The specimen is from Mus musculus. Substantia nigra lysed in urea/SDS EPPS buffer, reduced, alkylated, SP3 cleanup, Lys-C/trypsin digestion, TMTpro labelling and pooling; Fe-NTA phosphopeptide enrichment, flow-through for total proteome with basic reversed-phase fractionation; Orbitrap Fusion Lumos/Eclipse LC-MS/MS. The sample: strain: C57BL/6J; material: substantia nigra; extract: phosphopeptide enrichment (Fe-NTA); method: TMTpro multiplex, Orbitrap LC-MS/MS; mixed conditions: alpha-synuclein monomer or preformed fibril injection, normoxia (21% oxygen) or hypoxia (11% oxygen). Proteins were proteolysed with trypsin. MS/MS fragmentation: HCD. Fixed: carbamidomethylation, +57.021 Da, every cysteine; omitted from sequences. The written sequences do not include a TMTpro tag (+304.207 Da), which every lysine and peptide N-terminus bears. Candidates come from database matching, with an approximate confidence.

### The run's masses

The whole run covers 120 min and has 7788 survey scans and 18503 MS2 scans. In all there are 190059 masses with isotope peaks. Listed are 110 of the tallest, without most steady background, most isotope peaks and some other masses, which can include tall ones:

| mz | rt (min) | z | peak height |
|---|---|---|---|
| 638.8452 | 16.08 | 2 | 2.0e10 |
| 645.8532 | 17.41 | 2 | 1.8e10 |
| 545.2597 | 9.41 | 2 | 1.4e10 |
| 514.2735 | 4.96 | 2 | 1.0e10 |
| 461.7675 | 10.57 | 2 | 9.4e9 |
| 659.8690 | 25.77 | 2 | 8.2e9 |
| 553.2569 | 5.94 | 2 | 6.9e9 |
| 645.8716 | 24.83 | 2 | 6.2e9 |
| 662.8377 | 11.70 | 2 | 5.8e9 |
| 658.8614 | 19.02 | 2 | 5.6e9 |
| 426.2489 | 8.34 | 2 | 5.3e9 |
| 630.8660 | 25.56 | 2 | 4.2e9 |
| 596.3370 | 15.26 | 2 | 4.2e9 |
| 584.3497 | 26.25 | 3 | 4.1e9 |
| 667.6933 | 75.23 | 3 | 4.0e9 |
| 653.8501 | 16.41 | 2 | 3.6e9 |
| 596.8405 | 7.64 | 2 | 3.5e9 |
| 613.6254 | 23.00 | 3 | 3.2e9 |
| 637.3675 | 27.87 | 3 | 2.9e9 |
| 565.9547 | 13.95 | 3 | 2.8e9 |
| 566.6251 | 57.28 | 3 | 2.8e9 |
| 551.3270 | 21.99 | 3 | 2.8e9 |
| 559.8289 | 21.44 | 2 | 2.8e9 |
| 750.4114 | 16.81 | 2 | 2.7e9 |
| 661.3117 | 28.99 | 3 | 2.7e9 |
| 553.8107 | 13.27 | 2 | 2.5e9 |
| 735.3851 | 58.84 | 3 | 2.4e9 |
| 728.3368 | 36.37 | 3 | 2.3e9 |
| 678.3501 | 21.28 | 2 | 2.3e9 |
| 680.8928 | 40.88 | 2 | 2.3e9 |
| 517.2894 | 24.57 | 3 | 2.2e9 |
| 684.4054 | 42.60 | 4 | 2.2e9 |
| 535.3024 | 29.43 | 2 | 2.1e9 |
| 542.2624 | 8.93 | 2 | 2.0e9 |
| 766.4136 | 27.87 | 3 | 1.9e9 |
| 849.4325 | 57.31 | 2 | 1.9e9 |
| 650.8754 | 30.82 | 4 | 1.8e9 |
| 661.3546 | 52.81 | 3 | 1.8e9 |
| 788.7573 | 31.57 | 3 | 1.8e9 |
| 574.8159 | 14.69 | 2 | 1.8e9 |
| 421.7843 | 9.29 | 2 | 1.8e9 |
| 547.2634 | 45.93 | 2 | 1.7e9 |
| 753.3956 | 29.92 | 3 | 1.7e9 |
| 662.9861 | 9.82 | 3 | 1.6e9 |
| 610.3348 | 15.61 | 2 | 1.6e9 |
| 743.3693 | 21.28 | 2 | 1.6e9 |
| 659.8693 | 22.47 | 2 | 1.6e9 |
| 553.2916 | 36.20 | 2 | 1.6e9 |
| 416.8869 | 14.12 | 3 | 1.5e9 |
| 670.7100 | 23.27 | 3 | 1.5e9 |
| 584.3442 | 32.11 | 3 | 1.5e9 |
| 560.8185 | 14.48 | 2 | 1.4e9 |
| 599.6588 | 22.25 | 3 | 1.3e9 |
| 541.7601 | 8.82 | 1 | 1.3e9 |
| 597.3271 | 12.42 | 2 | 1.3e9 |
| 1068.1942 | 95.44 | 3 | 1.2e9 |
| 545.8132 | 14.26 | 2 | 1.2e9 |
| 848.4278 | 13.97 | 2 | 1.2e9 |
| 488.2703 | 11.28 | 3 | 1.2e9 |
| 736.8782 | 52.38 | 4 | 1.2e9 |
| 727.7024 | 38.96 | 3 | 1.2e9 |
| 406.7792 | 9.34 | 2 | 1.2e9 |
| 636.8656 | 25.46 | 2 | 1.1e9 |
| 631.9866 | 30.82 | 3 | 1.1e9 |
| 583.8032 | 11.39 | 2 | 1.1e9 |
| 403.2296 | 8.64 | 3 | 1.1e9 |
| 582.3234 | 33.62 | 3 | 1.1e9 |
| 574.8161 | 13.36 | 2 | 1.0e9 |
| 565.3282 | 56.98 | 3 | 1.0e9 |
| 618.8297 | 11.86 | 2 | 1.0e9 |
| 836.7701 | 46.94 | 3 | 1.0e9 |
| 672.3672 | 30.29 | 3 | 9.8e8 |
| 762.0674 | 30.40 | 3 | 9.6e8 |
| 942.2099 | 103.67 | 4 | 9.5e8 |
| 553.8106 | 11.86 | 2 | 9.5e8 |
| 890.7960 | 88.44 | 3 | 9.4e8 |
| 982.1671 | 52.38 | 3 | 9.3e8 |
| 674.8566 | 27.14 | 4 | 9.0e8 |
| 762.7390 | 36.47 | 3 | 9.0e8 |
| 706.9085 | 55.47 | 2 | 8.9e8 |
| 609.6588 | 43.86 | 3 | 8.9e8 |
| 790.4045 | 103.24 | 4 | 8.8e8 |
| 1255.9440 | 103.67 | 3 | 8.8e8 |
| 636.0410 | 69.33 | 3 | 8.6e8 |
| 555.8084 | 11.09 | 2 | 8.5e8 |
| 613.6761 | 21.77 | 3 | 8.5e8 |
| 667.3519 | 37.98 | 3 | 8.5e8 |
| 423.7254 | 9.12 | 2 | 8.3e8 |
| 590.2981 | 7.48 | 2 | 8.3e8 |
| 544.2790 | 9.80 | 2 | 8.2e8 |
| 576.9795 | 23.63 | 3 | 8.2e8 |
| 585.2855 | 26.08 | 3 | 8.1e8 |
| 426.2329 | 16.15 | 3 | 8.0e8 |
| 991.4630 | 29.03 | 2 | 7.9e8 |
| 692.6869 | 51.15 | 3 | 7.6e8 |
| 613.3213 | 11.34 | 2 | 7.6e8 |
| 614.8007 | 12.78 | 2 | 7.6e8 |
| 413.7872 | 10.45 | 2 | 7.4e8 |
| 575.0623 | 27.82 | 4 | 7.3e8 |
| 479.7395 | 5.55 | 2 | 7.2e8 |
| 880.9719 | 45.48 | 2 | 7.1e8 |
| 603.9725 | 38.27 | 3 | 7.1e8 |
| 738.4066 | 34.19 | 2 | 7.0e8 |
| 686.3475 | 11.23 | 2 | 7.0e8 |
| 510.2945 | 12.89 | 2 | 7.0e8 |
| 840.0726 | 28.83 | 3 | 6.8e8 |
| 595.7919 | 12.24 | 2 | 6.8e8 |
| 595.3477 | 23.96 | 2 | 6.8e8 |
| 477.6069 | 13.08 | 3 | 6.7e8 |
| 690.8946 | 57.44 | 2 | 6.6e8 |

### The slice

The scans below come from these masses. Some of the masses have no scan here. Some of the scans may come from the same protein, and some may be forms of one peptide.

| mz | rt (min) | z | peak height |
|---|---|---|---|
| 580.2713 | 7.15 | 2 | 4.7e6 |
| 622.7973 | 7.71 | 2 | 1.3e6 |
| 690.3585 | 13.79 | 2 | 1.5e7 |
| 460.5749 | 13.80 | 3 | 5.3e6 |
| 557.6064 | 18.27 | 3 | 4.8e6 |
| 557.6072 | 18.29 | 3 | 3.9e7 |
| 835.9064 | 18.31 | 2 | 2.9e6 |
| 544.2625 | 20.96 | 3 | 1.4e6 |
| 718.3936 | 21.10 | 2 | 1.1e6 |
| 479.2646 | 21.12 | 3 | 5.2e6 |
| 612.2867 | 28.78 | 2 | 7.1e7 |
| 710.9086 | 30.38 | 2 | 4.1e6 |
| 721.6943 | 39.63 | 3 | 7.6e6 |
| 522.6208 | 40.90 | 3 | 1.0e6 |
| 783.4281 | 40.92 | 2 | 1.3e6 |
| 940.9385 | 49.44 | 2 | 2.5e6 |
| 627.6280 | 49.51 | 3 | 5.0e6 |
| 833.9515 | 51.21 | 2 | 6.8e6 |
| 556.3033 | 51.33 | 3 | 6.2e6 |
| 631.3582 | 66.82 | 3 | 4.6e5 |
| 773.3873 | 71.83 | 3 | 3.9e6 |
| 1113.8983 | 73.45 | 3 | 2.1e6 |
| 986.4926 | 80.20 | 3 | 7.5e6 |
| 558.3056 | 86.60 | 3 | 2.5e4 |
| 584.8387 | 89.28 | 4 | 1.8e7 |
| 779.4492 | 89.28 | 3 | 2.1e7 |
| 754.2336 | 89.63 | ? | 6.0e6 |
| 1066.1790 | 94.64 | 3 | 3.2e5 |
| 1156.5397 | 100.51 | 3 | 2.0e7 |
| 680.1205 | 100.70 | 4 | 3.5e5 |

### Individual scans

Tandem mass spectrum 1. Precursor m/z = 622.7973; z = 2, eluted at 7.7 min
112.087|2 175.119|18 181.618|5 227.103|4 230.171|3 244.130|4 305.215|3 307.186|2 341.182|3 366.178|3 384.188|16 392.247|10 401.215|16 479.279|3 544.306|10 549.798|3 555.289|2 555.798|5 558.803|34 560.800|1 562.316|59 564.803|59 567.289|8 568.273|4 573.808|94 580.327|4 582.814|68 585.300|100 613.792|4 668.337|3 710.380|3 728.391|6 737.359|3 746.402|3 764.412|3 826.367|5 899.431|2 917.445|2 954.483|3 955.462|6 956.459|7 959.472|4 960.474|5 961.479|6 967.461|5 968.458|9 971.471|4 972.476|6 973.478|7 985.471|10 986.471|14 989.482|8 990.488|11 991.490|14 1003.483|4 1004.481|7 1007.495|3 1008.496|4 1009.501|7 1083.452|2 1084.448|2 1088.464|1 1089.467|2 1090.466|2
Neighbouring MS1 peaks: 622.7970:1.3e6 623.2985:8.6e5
Candidate: SST[+79.9663]PSPER
Confidence: 0.98
Protein: Intermembrane lipid transfer protein VPS13C (Vps13c, Q8BX70)
Peak labels: Imm-R-NH3 at 112.087, y1 at 175.119, int PE at 227.103, whole tag at 305.215, y3-NH3 at 384.188, b1 at 392.247, y3 at 401.215, b2 at 479.279, b3-H3PO4 at 562.316, y5-H2O at 567.289, y5-NH3 at 568.273, prec-H3PO4^2 at 573.808, y5 at 585.300, prec-H2O^2 at 613.792, y6-H3PO4 at 668.337, b5-H3PO4 at 746.402, b5-H2O at 826.367

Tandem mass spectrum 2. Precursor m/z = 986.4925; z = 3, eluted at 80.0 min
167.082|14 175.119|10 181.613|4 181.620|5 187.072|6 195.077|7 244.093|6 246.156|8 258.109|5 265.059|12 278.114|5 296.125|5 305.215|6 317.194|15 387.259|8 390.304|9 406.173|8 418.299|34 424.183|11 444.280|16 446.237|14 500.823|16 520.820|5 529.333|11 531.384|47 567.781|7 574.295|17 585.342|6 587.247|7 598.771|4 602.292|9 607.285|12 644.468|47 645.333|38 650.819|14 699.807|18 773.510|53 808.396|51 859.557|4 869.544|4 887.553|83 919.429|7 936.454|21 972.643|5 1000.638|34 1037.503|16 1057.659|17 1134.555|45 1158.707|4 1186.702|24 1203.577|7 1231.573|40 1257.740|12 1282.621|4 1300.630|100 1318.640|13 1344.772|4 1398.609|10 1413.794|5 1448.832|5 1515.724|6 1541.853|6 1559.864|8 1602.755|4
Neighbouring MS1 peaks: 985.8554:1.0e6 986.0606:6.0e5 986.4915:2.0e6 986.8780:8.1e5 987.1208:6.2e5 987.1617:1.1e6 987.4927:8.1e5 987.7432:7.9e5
Candidate: ILLENLGEASSQPS[+79.9663]PTQYAQEAAR
Confidence: 0.99
Protein: Intermembrane lipid transfer protein VPS13C (Vps13c, Q8BX70)
Peak labels: y1 at 175.119, int GE at 187.072, int EN at 244.093, y2 at 246.156, int QE at 258.109, int PS[+79.9663] at 265.059, whole tag at 305.215, y3 at 317.194, a1 at 390.304, b1 at 418.299, y4 at 446.237, b2 at 531.384, y10^2 at 567.781, y5 at 574.295, y11-H3PO4^2 at 602.292, b3 at 644.468, y6 at 645.333, y12-H3PO4^2 at 650.819, y12^2 at 699.807, b4 at 773.510, y7 at 808.396, a5 at 859.557, b5-H2O at 869.544, b5 at 887.553, y8-NH3 at 919.429, y8 at 936.454, a6 at 972.643, b6 at 1000.638, y9 at 1037.503, b7 at 1057.659, y10 at 1134.555, a8 at 1158.707, b8 at 1186.702, y11-H3PO4 at 1203.577, b9 at 1257.740, y12-H3PO4 at 1300.630, b10 at 1344.772, y12 at 1398.609, b11-H2O at 1413.794, y14-H3PO4 at 1515.724, b12-H2O at 1541.853, b12 at 1559.864, y15-H3PO4 at 1602.755

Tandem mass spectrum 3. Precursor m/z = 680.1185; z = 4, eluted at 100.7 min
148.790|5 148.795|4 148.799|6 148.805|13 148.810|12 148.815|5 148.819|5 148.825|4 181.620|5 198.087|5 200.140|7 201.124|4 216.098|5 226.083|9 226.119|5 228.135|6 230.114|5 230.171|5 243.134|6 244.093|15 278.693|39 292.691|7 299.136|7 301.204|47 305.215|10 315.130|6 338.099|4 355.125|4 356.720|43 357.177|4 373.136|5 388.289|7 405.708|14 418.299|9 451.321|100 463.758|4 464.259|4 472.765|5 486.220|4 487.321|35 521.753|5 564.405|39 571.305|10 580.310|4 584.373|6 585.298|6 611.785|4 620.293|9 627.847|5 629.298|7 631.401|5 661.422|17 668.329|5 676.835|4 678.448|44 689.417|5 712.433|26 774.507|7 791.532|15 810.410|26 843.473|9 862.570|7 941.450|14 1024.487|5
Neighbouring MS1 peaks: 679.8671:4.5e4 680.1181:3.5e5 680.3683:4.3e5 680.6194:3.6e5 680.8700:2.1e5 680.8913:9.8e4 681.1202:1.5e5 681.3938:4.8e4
Candidate: LS[+79.9663]PQMTQSLLENEALNLK
Confidence: 0.99
Protein: Netrin receptor UNC5C (Unc5c, O08747)
Peak labels: int QS-H2O at 198.087, int LN-CO at 200.140, int SL at 201.124, int QS at 216.098, int EN-H2O at 226.083, int PQ at 226.119, int LN at 228.135, int TQ at 230.114, int LE at 243.134, int EN at 244.093, whole tag at 305.215, int NEA at 315.130, int ENE-H2O at 355.125, int LEN at 357.177, int ENE at 373.136, b1 at 418.299, y1 at 451.321, int LENE at 486.220, b2-H3PO4 at 487.321, y2 at 564.405, b3-H3PO4 at 584.373, b2 at 585.298, y3-NH3 at 661.422, y3 at 678.448, b4-H3PO4 at 712.433, y4-NH3 at 774.507, y4 at 791.532, b4 at 810.410, b5-H3PO4 at 843.473, y5 at 862.570, b5 at 941.450, b6-H2O at 1024.487

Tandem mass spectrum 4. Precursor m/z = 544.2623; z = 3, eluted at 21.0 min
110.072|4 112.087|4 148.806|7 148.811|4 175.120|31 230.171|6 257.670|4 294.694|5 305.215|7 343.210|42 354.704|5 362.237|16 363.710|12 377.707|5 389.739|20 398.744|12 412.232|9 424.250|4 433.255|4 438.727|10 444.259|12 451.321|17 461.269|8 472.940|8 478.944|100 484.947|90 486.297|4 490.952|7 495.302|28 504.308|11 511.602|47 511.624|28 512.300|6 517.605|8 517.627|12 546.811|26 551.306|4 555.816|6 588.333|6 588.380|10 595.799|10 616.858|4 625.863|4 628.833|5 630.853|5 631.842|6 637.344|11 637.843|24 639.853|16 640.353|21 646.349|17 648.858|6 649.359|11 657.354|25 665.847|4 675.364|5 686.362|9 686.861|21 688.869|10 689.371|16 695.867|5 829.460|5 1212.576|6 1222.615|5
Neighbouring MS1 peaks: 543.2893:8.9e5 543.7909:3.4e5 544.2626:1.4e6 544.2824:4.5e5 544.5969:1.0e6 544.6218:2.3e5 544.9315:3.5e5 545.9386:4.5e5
Candidate: GPES[+79.9663]PLRS[+79.9663]PAR
Confidence: 0.99
Protein: Junction-mediating and -regulatory protein (Jmy, Q9QXM1)
Peak labels: Imm-R-NH3 at 112.087, y1 at 175.120, whole tag at 305.215, y3 at 343.210, b1 at 362.237, y7-H3PO4^2 at 389.739, y4-H3PO4 at 412.232, y7^2 at 438.727, prec-H3PO4^3 at 511.602, b7-H3PO4^2 at 512.300, b3 at 588.333, b8-H3PO4^2 at 595.799, b4-H3PO4 at 657.354

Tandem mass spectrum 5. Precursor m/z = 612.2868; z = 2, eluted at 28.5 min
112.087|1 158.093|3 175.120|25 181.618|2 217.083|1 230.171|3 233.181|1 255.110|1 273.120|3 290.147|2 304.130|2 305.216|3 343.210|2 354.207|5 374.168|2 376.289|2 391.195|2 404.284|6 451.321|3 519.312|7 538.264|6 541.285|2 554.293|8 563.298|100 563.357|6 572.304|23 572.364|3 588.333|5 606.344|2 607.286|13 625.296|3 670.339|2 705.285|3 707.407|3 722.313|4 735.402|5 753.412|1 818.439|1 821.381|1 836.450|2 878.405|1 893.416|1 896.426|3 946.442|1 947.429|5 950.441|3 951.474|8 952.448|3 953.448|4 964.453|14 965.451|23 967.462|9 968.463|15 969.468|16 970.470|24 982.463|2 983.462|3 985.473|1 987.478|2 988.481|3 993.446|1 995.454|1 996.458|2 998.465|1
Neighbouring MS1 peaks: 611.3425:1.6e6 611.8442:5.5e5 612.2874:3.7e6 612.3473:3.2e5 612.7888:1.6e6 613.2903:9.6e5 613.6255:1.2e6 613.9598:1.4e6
Candidate: VDS[+79.9663]FTDR
Confidence: 0.99
Protein: Protein phosphatase 1E (Ppm1e, Q80TL0)
Peak labels: Imm-R-NH3 at 112.087, y1-NH3 at 158.093, y1 at 175.120, int TD at 217.083, y2-NH3 at 273.120, y2 at 290.147, whole tag at 305.216, y3-NH3 at 374.168, a1 at 376.289, y3 at 391.195, b1 at 404.284, b2 at 519.312, y4 at 538.264, prec-H3PO4^2 at 563.298, b3-H3PO4 at 588.333, y5-H3PO4 at 607.286, y6-H3PO4 at 722.313, b4-H3PO4 at 735.402, b5-H3PO4 at 836.450, b6-H3PO4 at 951.474

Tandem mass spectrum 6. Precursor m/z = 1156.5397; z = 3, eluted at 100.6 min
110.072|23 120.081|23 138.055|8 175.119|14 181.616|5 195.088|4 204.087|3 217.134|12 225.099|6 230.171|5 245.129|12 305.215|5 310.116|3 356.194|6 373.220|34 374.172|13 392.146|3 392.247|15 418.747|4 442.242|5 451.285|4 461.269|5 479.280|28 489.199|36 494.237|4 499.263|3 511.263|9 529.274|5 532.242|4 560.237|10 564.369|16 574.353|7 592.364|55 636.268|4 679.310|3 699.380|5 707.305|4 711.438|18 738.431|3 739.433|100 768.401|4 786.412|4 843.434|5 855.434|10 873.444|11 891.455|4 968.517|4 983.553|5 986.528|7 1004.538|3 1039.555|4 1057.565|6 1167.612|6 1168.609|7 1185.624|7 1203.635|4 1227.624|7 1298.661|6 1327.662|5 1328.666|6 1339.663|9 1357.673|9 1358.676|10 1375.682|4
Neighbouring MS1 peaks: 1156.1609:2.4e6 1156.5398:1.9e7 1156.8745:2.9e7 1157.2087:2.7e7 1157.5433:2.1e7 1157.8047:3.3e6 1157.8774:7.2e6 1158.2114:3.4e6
Candidate: SSLFPFEDAFLDDSHGDQALSSGLSS[+79.9663]PTR
Confidence: 0.95
Protein: Cytoplasmic polyadenylation element-binding protein 3 (Cpeb3, Q7TN99)
Peak labels: Imm-H at 110.072, Imm-F at 120.081, y1 at 175.119, int HG at 195.088, int FP-CO at 217.134, int SH at 225.099, int FP at 245.129, whole tag at 305.215, int HGD at 310.116, y3-NH3 at 356.194, y3 at 373.220, int PFE at 374.172, int FED at 392.146, b1 at 392.247, y4-H3PO4 at 442.242, a2 at 451.285, b2-H2O at 461.269, b2 at 479.280, int PFED at 489.199, y5-H3PO4 at 529.274, int PFEDA at 560.237, a3 at 564.369, b3-H2O at 574.353, b3 at 592.364, y7-H3PO4 at 699.380, int PFEDAF at 707.305, a4 at 711.438, b4 at 739.433, y8-H3PO4 at 786.412, y9-H3PO4 at 873.444, b6 at 983.553, y10-H3PO4 at 986.528, y11-H3PO4 at 1057.565, y12-H3PO4 at 1185.624, b8 at 1227.624, b9 at 1298.661, y14-H3PO4 at 1357.673, y14-H3PO4 iso1 at 1358.676

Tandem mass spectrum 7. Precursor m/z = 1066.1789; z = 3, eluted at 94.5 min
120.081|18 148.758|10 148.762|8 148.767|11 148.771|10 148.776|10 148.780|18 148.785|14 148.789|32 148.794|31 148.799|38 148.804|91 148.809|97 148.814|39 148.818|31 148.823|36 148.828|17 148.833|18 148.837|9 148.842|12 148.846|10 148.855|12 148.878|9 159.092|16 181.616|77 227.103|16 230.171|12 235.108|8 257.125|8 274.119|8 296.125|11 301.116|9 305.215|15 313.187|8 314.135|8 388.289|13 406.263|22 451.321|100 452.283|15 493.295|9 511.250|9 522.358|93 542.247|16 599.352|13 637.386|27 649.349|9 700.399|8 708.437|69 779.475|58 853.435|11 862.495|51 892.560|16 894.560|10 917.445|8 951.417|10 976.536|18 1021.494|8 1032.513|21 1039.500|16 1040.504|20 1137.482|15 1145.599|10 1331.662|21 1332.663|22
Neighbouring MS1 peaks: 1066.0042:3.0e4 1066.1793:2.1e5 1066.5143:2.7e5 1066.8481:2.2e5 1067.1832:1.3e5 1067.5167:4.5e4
Candidate: TSS[+79.9663]SGFADFTSFGNEEQQLAWAK
Confidence: 0.45
Runners-up: TSSS[+79.9663]GFADFTSFGNEEQQLAWAK (prob. 0.40)
Protein: Epidermal growth factor receptor substrate 15-like 1 (Eps15l1, Q60902)
Peak labels (best match): Imm-F at 120.081, Imm-W at 159.092, int GNE at 301.116, whole tag at 305.215, int QLA at 313.187, b1 at 406.263, y1 at 451.321, b2 at 493.295, y2 at 522.358, b4-H3PO4 at 649.349, y3 at 708.437, y4 at 779.475, b6-H3PO4 at 853.435, y5 at 892.560, b6 at 951.417, b8-H3PO4 at 1039.500, b8-H3PO4 iso1 at 1040.504, b8 at 1137.482

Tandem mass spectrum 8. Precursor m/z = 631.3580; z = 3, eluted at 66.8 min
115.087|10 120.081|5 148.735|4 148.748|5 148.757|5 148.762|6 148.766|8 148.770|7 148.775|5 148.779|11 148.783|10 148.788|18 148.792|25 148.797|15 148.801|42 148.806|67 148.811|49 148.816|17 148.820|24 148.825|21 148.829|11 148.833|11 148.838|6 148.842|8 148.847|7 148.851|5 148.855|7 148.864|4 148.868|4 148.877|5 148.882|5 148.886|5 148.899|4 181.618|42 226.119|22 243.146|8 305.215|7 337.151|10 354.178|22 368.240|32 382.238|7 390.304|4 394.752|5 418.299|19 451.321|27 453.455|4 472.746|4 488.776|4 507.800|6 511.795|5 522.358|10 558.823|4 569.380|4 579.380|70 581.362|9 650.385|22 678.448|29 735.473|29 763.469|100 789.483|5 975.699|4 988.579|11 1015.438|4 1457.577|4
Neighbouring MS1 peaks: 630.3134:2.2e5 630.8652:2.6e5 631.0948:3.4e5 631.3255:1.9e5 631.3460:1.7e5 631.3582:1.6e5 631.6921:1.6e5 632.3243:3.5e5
Candidate: LYS[+79.9663]LPQQVGAK
Confidence: 0.99
Protein: Potassium/sodium hyperpolarization-activated cyclic nucleotide-gated channel 4 (Hcn4, O70507)
Peak labels: whole tag at 305.215, int PQQ at 354.178, y8^3 at 382.238, a1 at 390.304, b1 at 418.299, y1 at 451.321, y7-NH3^2 at 507.800, y2 at 522.358, y3 at 579.380, b2 at 581.362, b3-H3PO4 at 650.385, y4 at 678.448, b4-H3PO4 at 763.469, y5-NH3 at 789.483, b6-H3PO4 at 988.579

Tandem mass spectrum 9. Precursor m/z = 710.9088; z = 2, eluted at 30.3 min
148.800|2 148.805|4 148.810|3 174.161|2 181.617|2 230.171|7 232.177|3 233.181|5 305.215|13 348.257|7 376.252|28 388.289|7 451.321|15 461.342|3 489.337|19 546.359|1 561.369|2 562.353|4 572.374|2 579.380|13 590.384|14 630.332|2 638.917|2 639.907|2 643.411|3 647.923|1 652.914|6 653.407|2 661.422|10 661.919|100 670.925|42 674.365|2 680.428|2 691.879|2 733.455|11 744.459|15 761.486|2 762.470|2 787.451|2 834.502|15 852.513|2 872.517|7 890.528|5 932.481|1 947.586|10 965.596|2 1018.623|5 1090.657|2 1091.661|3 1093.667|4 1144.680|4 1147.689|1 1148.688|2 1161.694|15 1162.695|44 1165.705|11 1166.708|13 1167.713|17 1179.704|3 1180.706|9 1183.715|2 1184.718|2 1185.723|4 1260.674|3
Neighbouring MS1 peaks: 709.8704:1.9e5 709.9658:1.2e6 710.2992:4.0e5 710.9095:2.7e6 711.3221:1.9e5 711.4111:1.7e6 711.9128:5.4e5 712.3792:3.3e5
Candidate: ALGSGIS[+79.9663]K
Confidence: 0.50
Runners-up: ALGS[+79.9663]GISK (prob. 0.40)
Protein: Arf-GAP with Rho-GAP domain, ANK repeat and PH domain-containing protein 3 (Arap3, Q8R5G7)
Peak labels (best match): whole tag at 305.215, a1 at 348.257, b1 at 376.252, y1 at 451.321, a2 at 461.342, b2 at 489.337, b3 at 546.359, prec-H3PO4^2 at 661.919, y6-H3PO4 at 834.502, b7-H3PO4 at 872.517, y6 at 932.481, y7-H3PO4 at 947.586

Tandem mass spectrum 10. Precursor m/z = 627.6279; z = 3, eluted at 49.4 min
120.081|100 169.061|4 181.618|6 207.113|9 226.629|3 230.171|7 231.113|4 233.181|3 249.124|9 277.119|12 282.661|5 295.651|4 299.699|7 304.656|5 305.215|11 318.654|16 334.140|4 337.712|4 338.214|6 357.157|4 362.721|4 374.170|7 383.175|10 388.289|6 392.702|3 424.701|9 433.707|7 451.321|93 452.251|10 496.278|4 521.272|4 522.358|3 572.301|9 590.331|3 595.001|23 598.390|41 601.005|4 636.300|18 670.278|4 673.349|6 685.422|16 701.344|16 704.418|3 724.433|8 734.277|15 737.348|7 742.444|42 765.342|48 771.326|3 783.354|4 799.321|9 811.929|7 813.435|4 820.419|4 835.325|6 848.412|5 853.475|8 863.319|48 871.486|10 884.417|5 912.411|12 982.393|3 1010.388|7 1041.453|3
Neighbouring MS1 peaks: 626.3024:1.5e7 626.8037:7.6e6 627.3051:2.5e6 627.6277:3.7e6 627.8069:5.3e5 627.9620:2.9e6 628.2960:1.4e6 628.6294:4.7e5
Candidate: M[+15.9949]S[+79.9663]DEFEGSFK
Confidence: 0.99
Protein: Bcl2-associated agonist of cell death (Bad, Q61337)
Peak labels: Imm-F at 120.081, int EF-CO at 249.124, int EF at 277.119, y2^2 at 299.699, whole tag at 305.215, int FEG at 334.140, y4-H2O^2 at 362.721, y1 at 451.321, b1 at 452.251, b2-H3PO4 at 521.272, y2 at 598.390, b3-H3PO4 at 636.300, b3-CH4SO at 670.278, y3 at 685.422, y4-H2O at 724.433, b3 at 734.277, y4 at 742.444, b4-H3PO4 at 765.342, b4-CH4SO at 799.321, a4 at 835.325, y5-H2O at 853.475, b4 at 863.319, y5 at 871.486, b5-H3PO4 at 912.411, a5 at 982.393, b5 at 1010.388, b6-H3PO4 at 1041.453

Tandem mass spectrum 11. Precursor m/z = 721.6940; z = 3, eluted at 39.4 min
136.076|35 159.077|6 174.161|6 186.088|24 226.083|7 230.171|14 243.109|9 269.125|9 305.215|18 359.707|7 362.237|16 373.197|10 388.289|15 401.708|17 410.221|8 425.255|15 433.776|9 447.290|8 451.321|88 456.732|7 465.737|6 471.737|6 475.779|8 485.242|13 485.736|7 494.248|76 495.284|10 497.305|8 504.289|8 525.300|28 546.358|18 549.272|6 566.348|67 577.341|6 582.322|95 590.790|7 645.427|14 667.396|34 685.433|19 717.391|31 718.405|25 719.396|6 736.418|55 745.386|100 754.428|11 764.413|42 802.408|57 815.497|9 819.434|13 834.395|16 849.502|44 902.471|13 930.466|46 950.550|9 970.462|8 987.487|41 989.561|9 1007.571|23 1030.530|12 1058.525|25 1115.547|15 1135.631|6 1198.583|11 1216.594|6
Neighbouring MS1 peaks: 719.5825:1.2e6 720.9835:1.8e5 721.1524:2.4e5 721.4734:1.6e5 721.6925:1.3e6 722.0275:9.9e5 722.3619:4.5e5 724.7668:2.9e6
Candidate: GYGYGQGAGTLS[+79.9663]TDK
Confidence: 0.98
Protein: Cysteine and glycine-rich protein 1 (Csrp1, P97315)
Peak labels: Imm-Y at 136.076, int GT at 159.077, int GQ at 186.088, int GQG at 243.109, whole tag at 305.215, b1 at 362.237, y5-H3PO4^2 at 425.255, y1 at 451.321, y6-H3PO4^2 at 475.779, a2 at 497.305, y7-H3PO4^2 at 504.289, b2 at 525.300, y2 at 566.348, b3 at 582.322, y3 at 667.396, a4 at 717.391, y4-H3PO4 at 736.418, b4 at 745.386, b5 at 802.408, y4 at 834.395, y5-H3PO4 at 849.502, a6 at 902.471, b6 at 930.466, y6-H3PO4 at 950.550, b7-NH3 at 970.462, b7 at 987.487, y7-H3PO4 at 1007.571, a8 at 1030.530, b8 at 1058.525, b9 at 1115.547, y9-H3PO4 at 1135.631, b10-H2O at 1198.583, b10 at 1216.594

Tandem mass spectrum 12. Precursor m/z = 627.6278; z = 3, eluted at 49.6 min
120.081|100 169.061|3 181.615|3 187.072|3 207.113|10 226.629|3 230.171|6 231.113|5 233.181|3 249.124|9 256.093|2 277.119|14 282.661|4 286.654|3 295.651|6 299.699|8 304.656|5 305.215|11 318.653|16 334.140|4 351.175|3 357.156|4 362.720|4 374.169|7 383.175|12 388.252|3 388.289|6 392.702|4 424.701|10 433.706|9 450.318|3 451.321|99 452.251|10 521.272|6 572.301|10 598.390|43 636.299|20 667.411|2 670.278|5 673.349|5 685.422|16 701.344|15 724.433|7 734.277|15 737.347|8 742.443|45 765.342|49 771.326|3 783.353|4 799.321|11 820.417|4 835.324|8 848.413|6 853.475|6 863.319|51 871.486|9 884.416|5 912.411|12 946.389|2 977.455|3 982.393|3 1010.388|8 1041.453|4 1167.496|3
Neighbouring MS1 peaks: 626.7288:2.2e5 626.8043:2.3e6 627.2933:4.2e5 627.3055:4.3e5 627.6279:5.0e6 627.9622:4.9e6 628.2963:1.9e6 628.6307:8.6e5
The same precursor as scan 10 and at about the same time. Shared peaks include scan 10's b4, b5, y1, y2, y2^2, y3, y4 and y5.
Candidate: M[+15.9949]S[+79.9663]DEFEGSFK
Confidence: 0.99
Protein: Bcl2-associated agonist of cell death (Bad, Q61337)
Peak labels: Imm-F at 120.081, int EG-H2O at 169.061, int EG at 187.072, int EF-CO at 249.124, int EF at 277.119, y2^2 at 299.699, whole tag at 305.215, int FEG at 334.140, y4-H2O^2 at 362.720, y1 at 451.321, b1 at 452.251, b2-H3PO4 at 521.272, y2 at 598.390, b3-H3PO4 at 636.299, y3-H2O at 667.411, b3-CH4SO at 670.278, y3 at 685.422, y4-H2O at 724.433, b3 at 734.277, y4 at 742.443, b4-H3PO4 at 765.342, b4-CH4SO at 799.321, a4 at 835.324, y5-H2O at 853.475, b4 at 863.319, y5 at 871.486, b5-H3PO4 at 912.411, b5-CH4SO at 946.389, a5 at 982.393, b5 at 1010.388, b6-H3PO4 at 1041.453

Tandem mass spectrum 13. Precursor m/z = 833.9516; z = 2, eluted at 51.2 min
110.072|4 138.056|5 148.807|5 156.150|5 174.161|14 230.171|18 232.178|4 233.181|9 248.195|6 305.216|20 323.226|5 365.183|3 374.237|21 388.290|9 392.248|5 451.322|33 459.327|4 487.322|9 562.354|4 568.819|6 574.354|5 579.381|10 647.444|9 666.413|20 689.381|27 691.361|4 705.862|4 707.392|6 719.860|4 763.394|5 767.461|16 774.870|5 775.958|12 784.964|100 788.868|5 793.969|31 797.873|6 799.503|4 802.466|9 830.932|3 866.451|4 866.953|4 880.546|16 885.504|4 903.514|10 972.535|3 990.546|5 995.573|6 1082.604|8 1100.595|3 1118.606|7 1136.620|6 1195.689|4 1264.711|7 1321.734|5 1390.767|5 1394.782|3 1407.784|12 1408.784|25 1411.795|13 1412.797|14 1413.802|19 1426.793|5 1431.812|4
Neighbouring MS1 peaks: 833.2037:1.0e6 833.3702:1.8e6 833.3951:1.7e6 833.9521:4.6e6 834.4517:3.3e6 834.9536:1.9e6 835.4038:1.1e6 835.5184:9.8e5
Candidate: S[+79.9663]LSDLTSQK
Confidence: 0.98
Protein: Friend virus susceptibility protein 1 (Fv1, P70213)
Peak labels: whole tag at 305.216, y1 at 451.322, b2-H3PO4 at 487.322, y2-NH3 at 562.354, b3-H3PO4 at 574.354, y2 at 579.381, y3 at 666.413, b4-H3PO4 at 689.381, y4 at 767.461, prec-H3PO4^2 at 784.964, b5-H3PO4 at 802.466, y5 at 880.546, b6-H3PO4 at 903.514, b7-H3PO4 at 990.546, y6 at 995.573, y7 at 1082.604, b8-H3PO4 at 1118.606, y8 at 1195.689

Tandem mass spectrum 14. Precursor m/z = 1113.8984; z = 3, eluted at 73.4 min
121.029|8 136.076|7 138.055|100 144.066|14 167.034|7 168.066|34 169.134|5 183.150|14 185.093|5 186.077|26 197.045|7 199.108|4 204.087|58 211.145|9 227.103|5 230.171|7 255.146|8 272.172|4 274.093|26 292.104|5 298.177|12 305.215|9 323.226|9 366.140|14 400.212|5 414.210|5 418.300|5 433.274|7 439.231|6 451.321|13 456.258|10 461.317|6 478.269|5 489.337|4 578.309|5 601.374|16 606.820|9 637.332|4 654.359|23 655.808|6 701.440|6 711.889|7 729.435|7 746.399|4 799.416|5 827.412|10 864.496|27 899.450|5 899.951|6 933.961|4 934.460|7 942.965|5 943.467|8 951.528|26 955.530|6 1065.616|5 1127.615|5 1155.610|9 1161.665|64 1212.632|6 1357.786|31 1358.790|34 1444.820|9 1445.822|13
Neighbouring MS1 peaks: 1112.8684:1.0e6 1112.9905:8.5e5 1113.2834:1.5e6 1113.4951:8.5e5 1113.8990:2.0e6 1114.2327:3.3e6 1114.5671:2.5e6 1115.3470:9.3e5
Candidate: RAS[+79.9663]GAPEAEGPLSCQSPVPISPLPTPSPR
Confidence: 0.99
Protein: calcium/calmodulin-dependent protein kinase (Camk2b, Q5SVJ0)
Peak labels: y2-NH3 at 255.146, y2 at 272.172, int PLS at 298.177, whole tag at 305.215, b5^2 at 414.210, y4-NH3 at 439.231, y4 at 456.258, b1 at 461.317, b7-H3PO4^2 at 478.269, b9-H3PO4^2 at 578.309, b3-H3PO4 at 601.374, b10-H3PO4^2 at 606.820, y6-NH3 at 637.332, y6 at 654.359, b10^2 at 655.808, b12-H3PO4^2 at 711.889, b5-H3PO4 at 729.435, a5 at 799.416, b5 at 827.412, y8 at 864.496, b15-H3PO4^2 at 899.450, b15-H3PO4^2 iso1 at 899.951, b16-H3PO4^2 at 942.965, b16-H3PO4^2 iso1 at 943.467, y9 at 951.528, b7-H3PO4 at 955.530, b9-H3PO4 at 1155.610, y11 at 1161.665, b10-H3PO4 at 1212.632, y13 at 1357.786, y13 iso1 at 1358.790, y14 at 1444.820, y14 iso1 at 1445.822

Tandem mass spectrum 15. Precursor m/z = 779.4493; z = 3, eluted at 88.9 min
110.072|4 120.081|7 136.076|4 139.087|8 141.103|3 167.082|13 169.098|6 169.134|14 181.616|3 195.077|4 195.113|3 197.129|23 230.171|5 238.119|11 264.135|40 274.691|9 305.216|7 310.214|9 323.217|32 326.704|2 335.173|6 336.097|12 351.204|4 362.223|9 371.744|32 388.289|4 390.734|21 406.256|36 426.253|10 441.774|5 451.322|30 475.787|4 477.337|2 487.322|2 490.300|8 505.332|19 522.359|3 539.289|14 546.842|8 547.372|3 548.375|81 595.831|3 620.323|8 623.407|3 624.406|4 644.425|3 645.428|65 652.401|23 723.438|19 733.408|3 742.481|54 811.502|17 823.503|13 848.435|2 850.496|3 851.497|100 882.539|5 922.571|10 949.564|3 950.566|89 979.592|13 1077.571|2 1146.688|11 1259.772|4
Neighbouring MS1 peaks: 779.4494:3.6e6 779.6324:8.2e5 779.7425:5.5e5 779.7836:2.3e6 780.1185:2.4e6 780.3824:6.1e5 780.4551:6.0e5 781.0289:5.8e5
Candidate: TVFAGAVPVLPAS[+79.9663]PPPK
Confidence: 0.99
Protein: Epidermal growth factor receptor substrate 15-like 1 (Eps15l1, Q60902)
Peak labels: Imm-F at 120.081, int PA-CO at 141.103, int PA at 169.098, int VP-CO at 169.134, int PP at 195.113, int VP at 197.129, y2^2 at 274.691, whole tag at 305.216, int PVL at 310.214, y3^2 at 323.217, int PAS[+79.9663] at 336.097, y4^2 at 371.744, y6-H3PO4^2 at 441.774, y1 at 451.322, a2 at 477.337, b2-H2O at 487.322, y7-H3PO4^2 at 490.300, b2 at 505.332, y7^2 at 539.289, y8-H3PO4^2 at 546.842, y2 at 548.375, y8^2 at 595.831, a3 at 624.406, y3 at 645.428, b3 at 652.401, b4 at 723.438, y4 at 742.481, y5-H3PO4 at 811.502, a6 at 823.503, b6 at 851.497, y6-H3PO4 at 882.539, a7 at 922.571, b7 at 950.566, y7-H3PO4 at 979.592, y7 at 1077.571, b9 at 1146.688, b10 at 1259.772

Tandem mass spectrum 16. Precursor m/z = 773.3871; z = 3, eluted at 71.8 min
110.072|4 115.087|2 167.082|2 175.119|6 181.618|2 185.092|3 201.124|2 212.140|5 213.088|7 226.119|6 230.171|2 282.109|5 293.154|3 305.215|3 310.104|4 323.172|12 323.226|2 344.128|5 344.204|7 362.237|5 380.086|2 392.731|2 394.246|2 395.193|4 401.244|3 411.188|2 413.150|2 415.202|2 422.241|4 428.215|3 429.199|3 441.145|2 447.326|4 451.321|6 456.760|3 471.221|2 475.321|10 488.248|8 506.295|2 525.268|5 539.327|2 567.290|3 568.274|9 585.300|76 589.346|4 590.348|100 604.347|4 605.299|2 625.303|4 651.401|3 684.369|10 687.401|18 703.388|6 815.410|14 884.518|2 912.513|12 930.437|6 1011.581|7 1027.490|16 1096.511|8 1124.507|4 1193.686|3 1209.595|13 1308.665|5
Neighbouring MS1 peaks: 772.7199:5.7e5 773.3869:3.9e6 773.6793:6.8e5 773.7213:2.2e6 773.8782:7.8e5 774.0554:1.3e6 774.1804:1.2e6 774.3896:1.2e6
Candidate: GIDPPQVLS[+79.9663]PDMVPPSER
Confidence: 0.99
Protein: Epidermal growth factor receptor substrate 15-like 1 (Eps15l1, Q60902)
Peak labels: int PS-H2O at 167.082, y1 at 175.119, int PS at 185.092, int DP at 213.088, int PQ at 226.119, y5^2 at 293.154, whole tag at 305.215, int PPQ at 323.172, int PDM at 344.128, b1 at 362.237, int S[+79.9663]PD at 380.086, int PPSE at 411.188, int PPQV at 422.241, a2 at 447.326, y4-NH3 at 471.221, b2 at 475.321, y4 at 488.248, y5-H2O at 567.290, y5-NH3 at 568.274, y5 at 585.300, b3 at 590.348, y11-H3PO4^2 at 605.299, y6 at 684.369, b4 at 687.401, y7 at 815.410, a6 at 884.518, b6 at 912.513, y8 at 930.437, b7 at 1011.581, y9 at 1027.490, y10-H3PO4 at 1096.511, b9-H3PO4 at 1193.686, y11-H3PO4 at 1209.595, y12-H3PO4 at 1308.665

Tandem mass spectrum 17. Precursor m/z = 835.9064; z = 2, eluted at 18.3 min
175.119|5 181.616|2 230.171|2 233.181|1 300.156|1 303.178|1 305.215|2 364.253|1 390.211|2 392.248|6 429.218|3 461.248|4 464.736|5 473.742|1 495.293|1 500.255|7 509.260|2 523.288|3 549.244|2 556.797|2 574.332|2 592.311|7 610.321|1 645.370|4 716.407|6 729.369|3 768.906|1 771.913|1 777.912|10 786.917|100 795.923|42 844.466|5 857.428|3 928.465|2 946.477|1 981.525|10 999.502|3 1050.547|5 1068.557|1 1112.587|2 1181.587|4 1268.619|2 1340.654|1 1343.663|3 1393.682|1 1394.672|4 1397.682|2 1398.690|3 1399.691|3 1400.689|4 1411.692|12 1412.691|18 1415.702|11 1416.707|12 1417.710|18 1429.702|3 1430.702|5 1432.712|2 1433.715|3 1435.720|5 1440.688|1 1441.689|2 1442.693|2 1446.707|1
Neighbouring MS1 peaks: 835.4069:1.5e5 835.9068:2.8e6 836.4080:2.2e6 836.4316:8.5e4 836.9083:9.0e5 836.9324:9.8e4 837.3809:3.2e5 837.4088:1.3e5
Candidate: SMS[+79.9663]HQAAIASQR
Confidence: 0.99
Protein: Vacuolar protein sorting-associated protein 26B (Vps26b, Q8C0E2)
Peak labels: y1 at 175.119, y2 at 303.178, whole tag at 305.215, a1 at 364.253, y3 at 390.211, b1 at 392.248, y4 at 461.248, b6-H3PO4^2 at 464.736, a2 at 495.293, b7-H3PO4^2 at 500.255, b2 at 523.288, b7^2 at 549.244, b8-H3PO4^2 at 556.797, y5 at 574.332, b3-H3PO4 at 592.311, y6 at 645.370, y7 at 716.407, b4-H3PO4 at 729.369, prec-H3PO4^2 at 786.917, y8 at 844.466, b5-H3PO4 at 857.428, b6-H3PO4 at 928.465, y9 at 981.525, b7-H3PO4 at 999.502, y10-H3PO4 at 1050.547, b8-H3PO4 at 1112.587, y11-H3PO4 at 1181.587

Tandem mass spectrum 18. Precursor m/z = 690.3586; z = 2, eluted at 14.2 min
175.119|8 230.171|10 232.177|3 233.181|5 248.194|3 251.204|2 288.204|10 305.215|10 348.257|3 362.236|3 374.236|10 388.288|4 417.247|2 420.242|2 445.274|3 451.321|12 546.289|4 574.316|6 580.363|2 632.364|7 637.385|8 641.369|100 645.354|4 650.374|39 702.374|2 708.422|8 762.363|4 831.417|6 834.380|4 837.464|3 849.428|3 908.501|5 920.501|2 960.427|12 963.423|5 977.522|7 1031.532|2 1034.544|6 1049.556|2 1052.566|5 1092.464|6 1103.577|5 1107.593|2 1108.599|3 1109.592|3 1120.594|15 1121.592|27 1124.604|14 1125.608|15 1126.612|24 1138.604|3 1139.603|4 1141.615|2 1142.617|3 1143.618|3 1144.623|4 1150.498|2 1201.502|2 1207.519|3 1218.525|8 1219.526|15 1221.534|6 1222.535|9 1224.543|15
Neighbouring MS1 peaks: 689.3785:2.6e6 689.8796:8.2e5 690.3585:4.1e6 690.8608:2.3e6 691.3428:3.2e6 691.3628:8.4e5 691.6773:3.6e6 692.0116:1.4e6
Candidate: S[+79.9663]AEAGEK
Confidence: 0.99
Protein: Intermembrane lipid transfer protein VPS13C (Vps13c, Q8BX70)
Peak labels: whole tag at 305.215, b2-H3PO4 at 445.274, y1 at 451.321, b3-H3PO4 at 574.316, y2 at 580.363, y3 at 637.385, prec-H3PO4^2 at 641.369, b4-H3PO4 at 645.354, b5-H3PO4 at 702.374, y4 at 708.422, b6-H3PO4 at 831.417, y5 at 837.464, y6 at 908.501

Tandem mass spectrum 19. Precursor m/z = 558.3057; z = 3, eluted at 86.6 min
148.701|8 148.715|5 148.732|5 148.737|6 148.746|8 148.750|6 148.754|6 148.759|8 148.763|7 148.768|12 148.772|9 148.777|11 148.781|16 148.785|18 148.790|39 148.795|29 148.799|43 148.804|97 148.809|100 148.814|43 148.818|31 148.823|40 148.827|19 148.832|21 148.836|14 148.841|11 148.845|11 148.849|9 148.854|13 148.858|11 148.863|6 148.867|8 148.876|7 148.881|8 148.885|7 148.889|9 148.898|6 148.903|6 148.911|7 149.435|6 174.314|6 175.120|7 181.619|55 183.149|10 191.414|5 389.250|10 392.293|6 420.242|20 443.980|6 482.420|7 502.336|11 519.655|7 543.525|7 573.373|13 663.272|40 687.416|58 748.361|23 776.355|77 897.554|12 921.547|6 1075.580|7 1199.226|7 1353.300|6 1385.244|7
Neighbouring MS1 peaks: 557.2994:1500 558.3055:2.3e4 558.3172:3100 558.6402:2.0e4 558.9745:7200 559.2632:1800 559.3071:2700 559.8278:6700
Candidate: DY[+79.9663]IPLNAILTR
Confidence: 0.99
Protein: Vascular endothelial growth factor receptor 1 (Flt1, P35969)
Peak labels: y1 at 175.120, y3 at 389.250, b1 at 420.242, y4 at 502.336, y5 at 573.373, b2 at 663.272, y6 at 687.416, a3 at 748.361, b3 at 776.355, y8 at 897.554

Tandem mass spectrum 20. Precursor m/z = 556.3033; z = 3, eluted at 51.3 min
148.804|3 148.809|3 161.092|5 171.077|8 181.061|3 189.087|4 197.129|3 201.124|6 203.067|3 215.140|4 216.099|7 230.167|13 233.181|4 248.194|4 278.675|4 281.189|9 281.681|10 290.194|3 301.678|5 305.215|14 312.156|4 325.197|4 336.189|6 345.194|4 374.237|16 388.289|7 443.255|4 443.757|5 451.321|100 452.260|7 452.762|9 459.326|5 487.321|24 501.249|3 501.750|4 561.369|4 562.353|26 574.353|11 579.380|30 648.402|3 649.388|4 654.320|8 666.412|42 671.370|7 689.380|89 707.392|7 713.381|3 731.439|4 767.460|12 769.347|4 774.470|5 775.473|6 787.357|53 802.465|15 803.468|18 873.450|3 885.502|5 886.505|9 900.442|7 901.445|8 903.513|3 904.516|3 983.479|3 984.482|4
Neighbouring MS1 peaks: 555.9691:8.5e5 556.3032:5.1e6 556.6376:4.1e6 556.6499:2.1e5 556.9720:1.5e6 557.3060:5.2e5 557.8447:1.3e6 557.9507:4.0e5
The same neutral mass as scan 13, in a different charge state and at about the same time. The peaks in common include that scan's y1, y2, y3 and y4.
Candidate: S[+79.9663]LSDLTSQK
Confidence: 0.99
Protein: Friend virus susceptibility protein 1 (Fv1, P70213)
Peak labels: int TS-CO at 161.092, int TS-H2O at 171.077, int TS at 189.087, int LT-H2O at 197.129, int LS at 201.124, int SD at 203.067, int LT at 215.140, int SQ at 216.099, y2-NH3^2 at 281.681, y2^2 at 290.194, whole tag at 305.215, y3-NH3^2 at 325.197, y1 at 451.321, b2-H3PO4 at 487.321, y2-H2O at 561.369, y2-NH3 at 562.353, b3-H3PO4 at 574.353, y2 at 579.380, y3-H2O at 648.402, y3-NH3 at 649.388, b3-H2O at 654.320, y3 at 666.412, b4-H3PO4 at 689.380, y4 at 767.460, b4-H2O at 769.347, b4 at 787.357, b5-H3PO4 at 802.465, b5 at 900.442, b5 iso1 at 901.445, b6-H3PO4 at 903.513, b6-H3PO4 iso1 at 904.516, b6-H2O at 983.479

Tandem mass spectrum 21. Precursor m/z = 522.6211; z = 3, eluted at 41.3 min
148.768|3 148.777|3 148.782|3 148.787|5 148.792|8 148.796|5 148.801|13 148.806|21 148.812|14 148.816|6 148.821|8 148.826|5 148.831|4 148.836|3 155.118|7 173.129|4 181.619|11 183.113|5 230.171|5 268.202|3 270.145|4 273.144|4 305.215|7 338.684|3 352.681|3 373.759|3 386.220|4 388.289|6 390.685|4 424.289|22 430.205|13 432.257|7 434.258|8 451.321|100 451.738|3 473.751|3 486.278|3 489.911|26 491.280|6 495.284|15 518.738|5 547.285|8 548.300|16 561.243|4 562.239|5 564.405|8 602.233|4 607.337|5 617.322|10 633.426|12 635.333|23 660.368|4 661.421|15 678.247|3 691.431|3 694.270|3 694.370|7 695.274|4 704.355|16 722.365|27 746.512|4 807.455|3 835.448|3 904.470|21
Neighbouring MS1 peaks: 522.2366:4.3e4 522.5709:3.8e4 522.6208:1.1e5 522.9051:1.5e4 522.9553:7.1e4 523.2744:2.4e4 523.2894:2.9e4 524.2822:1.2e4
Candidate: EGGSSLS[+79.9663]IK
Confidence: 0.99
Protein: Insulin receptor (Insr, P15208)
Peak labels: whole tag at 305.215, y4-H3PO4^2 at 373.759, b1 at 434.258, y1 at 451.321, b2 at 491.280, b3 at 548.300, y2 at 564.405, a4 at 607.337, b4-H2O at 617.322, y3-H3PO4 at 633.426, b4 at 635.333, a5 at 694.370, b5-H2O at 704.355, b5 at 722.365, y4-H3PO4 at 746.512, a6 at 807.455, b6 at 835.448, b7-H3PO4 at 904.470

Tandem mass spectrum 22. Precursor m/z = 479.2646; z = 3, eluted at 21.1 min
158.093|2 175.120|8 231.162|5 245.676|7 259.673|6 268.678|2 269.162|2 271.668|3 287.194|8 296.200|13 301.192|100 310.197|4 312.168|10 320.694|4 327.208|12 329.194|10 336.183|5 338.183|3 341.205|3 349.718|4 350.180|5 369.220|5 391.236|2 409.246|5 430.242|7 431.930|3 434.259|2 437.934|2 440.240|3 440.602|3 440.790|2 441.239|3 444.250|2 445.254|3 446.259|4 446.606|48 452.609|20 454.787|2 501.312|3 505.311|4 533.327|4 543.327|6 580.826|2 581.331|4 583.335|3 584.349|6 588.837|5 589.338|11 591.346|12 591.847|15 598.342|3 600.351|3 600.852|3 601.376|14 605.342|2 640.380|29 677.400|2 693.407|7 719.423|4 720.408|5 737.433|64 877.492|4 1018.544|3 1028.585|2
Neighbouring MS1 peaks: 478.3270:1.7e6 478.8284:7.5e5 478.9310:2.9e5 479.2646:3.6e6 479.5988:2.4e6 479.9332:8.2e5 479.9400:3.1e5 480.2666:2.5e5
Candidate: RGT[+79.9663]PPLTPGR
Confidence: 0.99
Protein: Potassium/sodium hyperpolarization-activated cyclic nucleotide-gated channel 4 (Hcn4, O70507)
Peak labels: y1-NH3 at 158.093, y1 at 175.120, b1^2 at 231.162, b2^2 at 259.673, b3-H3PO4^2 at 301.192, y3-NH3 at 312.168, y6^2 at 320.694, y3 at 329.194, b4-H3PO4^2 at 349.718, b3^2 at 350.180, y7^2 at 369.220, int PPLT at 409.246, y4 at 430.242, prec-H3PO4^3 at 446.606, b6-H3PO4^2 at 454.787, b2-NH3 at 501.312, b7-H3PO4^2 at 505.311, y5 at 543.327, b3-H3PO4 at 601.376, y6 at 640.380, y7-H2O at 719.423, y7-NH3 at 720.408, y7 at 737.433, y9-H3PO4 at 877.492

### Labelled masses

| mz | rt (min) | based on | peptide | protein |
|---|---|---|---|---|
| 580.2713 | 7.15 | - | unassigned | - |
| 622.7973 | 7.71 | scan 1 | SST[+79.9663]PSPER | Vps13c |
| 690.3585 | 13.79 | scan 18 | S[+79.9663]AEAGEK | Vps13c |
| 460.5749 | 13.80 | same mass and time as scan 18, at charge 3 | S[+79.9663]AEAGEK | Vps13c |
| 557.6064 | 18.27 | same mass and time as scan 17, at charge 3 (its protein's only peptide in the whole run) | SMS[+79.9663]HQAAIASQR | Vps26b (rests on one peptide) |
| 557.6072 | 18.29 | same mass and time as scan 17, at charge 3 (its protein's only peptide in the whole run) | SMS[+79.9663]HQAAIASQR | Vps26b (rests on one peptide) |
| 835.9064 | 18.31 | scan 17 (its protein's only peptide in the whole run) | SMS[+79.9663]HQAAIASQR | Vps26b (rests on one peptide) |
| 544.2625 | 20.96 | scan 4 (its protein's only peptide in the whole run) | GPES[+79.9663]PLRS[+79.9663]PAR | Jmy (rests on one peptide) |
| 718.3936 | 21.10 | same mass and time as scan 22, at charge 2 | RGT[+79.9663]PPLTPGR | Hcn4 |
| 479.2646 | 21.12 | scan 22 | RGT[+79.9663]PPLTPGR | Hcn4 |
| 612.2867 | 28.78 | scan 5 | VDS[+79.9663]FTDR | Ppm1e |
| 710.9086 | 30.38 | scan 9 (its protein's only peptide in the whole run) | ALGSGIS[+79.9663]K (site uncertain) | Arap3 (rests on one peptide) |
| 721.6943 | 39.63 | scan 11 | GYGYGQGAGTLS[+79.9663]TDK | Csrp1 |
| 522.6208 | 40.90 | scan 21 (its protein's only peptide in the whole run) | EGGSSLS[+79.9663]IK | Insr (rests on one peptide) |
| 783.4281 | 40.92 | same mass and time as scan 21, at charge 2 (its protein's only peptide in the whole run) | EGGSSLS[+79.9663]IK | Insr (rests on one peptide) |
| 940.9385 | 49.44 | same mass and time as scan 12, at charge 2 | M[+15.9949]S[+79.9663]DEFEGSFK | Bad |
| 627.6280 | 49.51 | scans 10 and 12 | M[+15.9949]S[+79.9663]DEFEGSFK | Bad |
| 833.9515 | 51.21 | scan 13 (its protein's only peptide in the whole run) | S[+79.9663]LSDLTSQK | Fv1 (rests on one peptide) |
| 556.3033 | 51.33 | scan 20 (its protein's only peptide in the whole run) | S[+79.9663]LSDLTSQK | Fv1 (rests on one peptide) |
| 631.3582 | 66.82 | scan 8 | LYS[+79.9663]LPQQVGAK | Hcn4 |
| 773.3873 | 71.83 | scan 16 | GIDPPQVLS[+79.9663]PDMVPPSER | Eps15l1 |
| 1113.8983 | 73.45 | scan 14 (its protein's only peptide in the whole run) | RAS[+79.9663]GAPEAEGPLSCQSPVPISPLPTPSPR | Camk2b (rests on one peptide) |
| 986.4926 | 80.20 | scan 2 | ILLENLGEASSQPS[+79.9663]PTQYAQEAAR | Vps13c |
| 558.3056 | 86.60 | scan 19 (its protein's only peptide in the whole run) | DY[+79.9663]IPLNAILTR | Flt1 (rests on one peptide) |
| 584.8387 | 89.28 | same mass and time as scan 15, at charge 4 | TVFAGAVPVLPAS[+79.9663]PPPK | Eps15l1 |
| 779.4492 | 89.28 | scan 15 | TVFAGAVPVLPAS[+79.9663]PPPK | Eps15l1 |
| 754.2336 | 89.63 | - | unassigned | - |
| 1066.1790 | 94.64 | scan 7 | TSS[+79.9663]SGFADFTSFGNEEQQLAWAK (site uncertain) | Eps15l1 |
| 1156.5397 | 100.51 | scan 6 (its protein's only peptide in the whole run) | SSLFPFEDAFLDDSHGDQALSSGLSS[+79.9663]PTR | Cpeb3 (rests on one peptide) |
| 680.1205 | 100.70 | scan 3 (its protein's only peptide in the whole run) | LS[+79.9663]PQMTQSLLENEALNLK | Unc5c (rests on one peptide) |

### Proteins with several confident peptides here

- Scans 1, 2 and 18: 3 peptides of Intermembrane lipid transfer protein VPS13C (Vps13c, Q8BX70). These scans cover residues 463-469, 837-844 and 1878-1901 of its 3748 residues.
- Scans 7, 15 and 16: 3 peptides of Epidermal growth factor receptor substrate 15-like 1 (Eps15l1, Q60902). These scans cover residues 217-233, 345-362 and 850-872 of its 907 residues.
- Scans 8 and 22: 2 peptides of Potassium/sodium hyperpolarization-activated cyclic nucleotide-gated channel 4 (Hcn4, O70507). These scans cover residues 12-22 and 1069-1078 of its 1201 residues.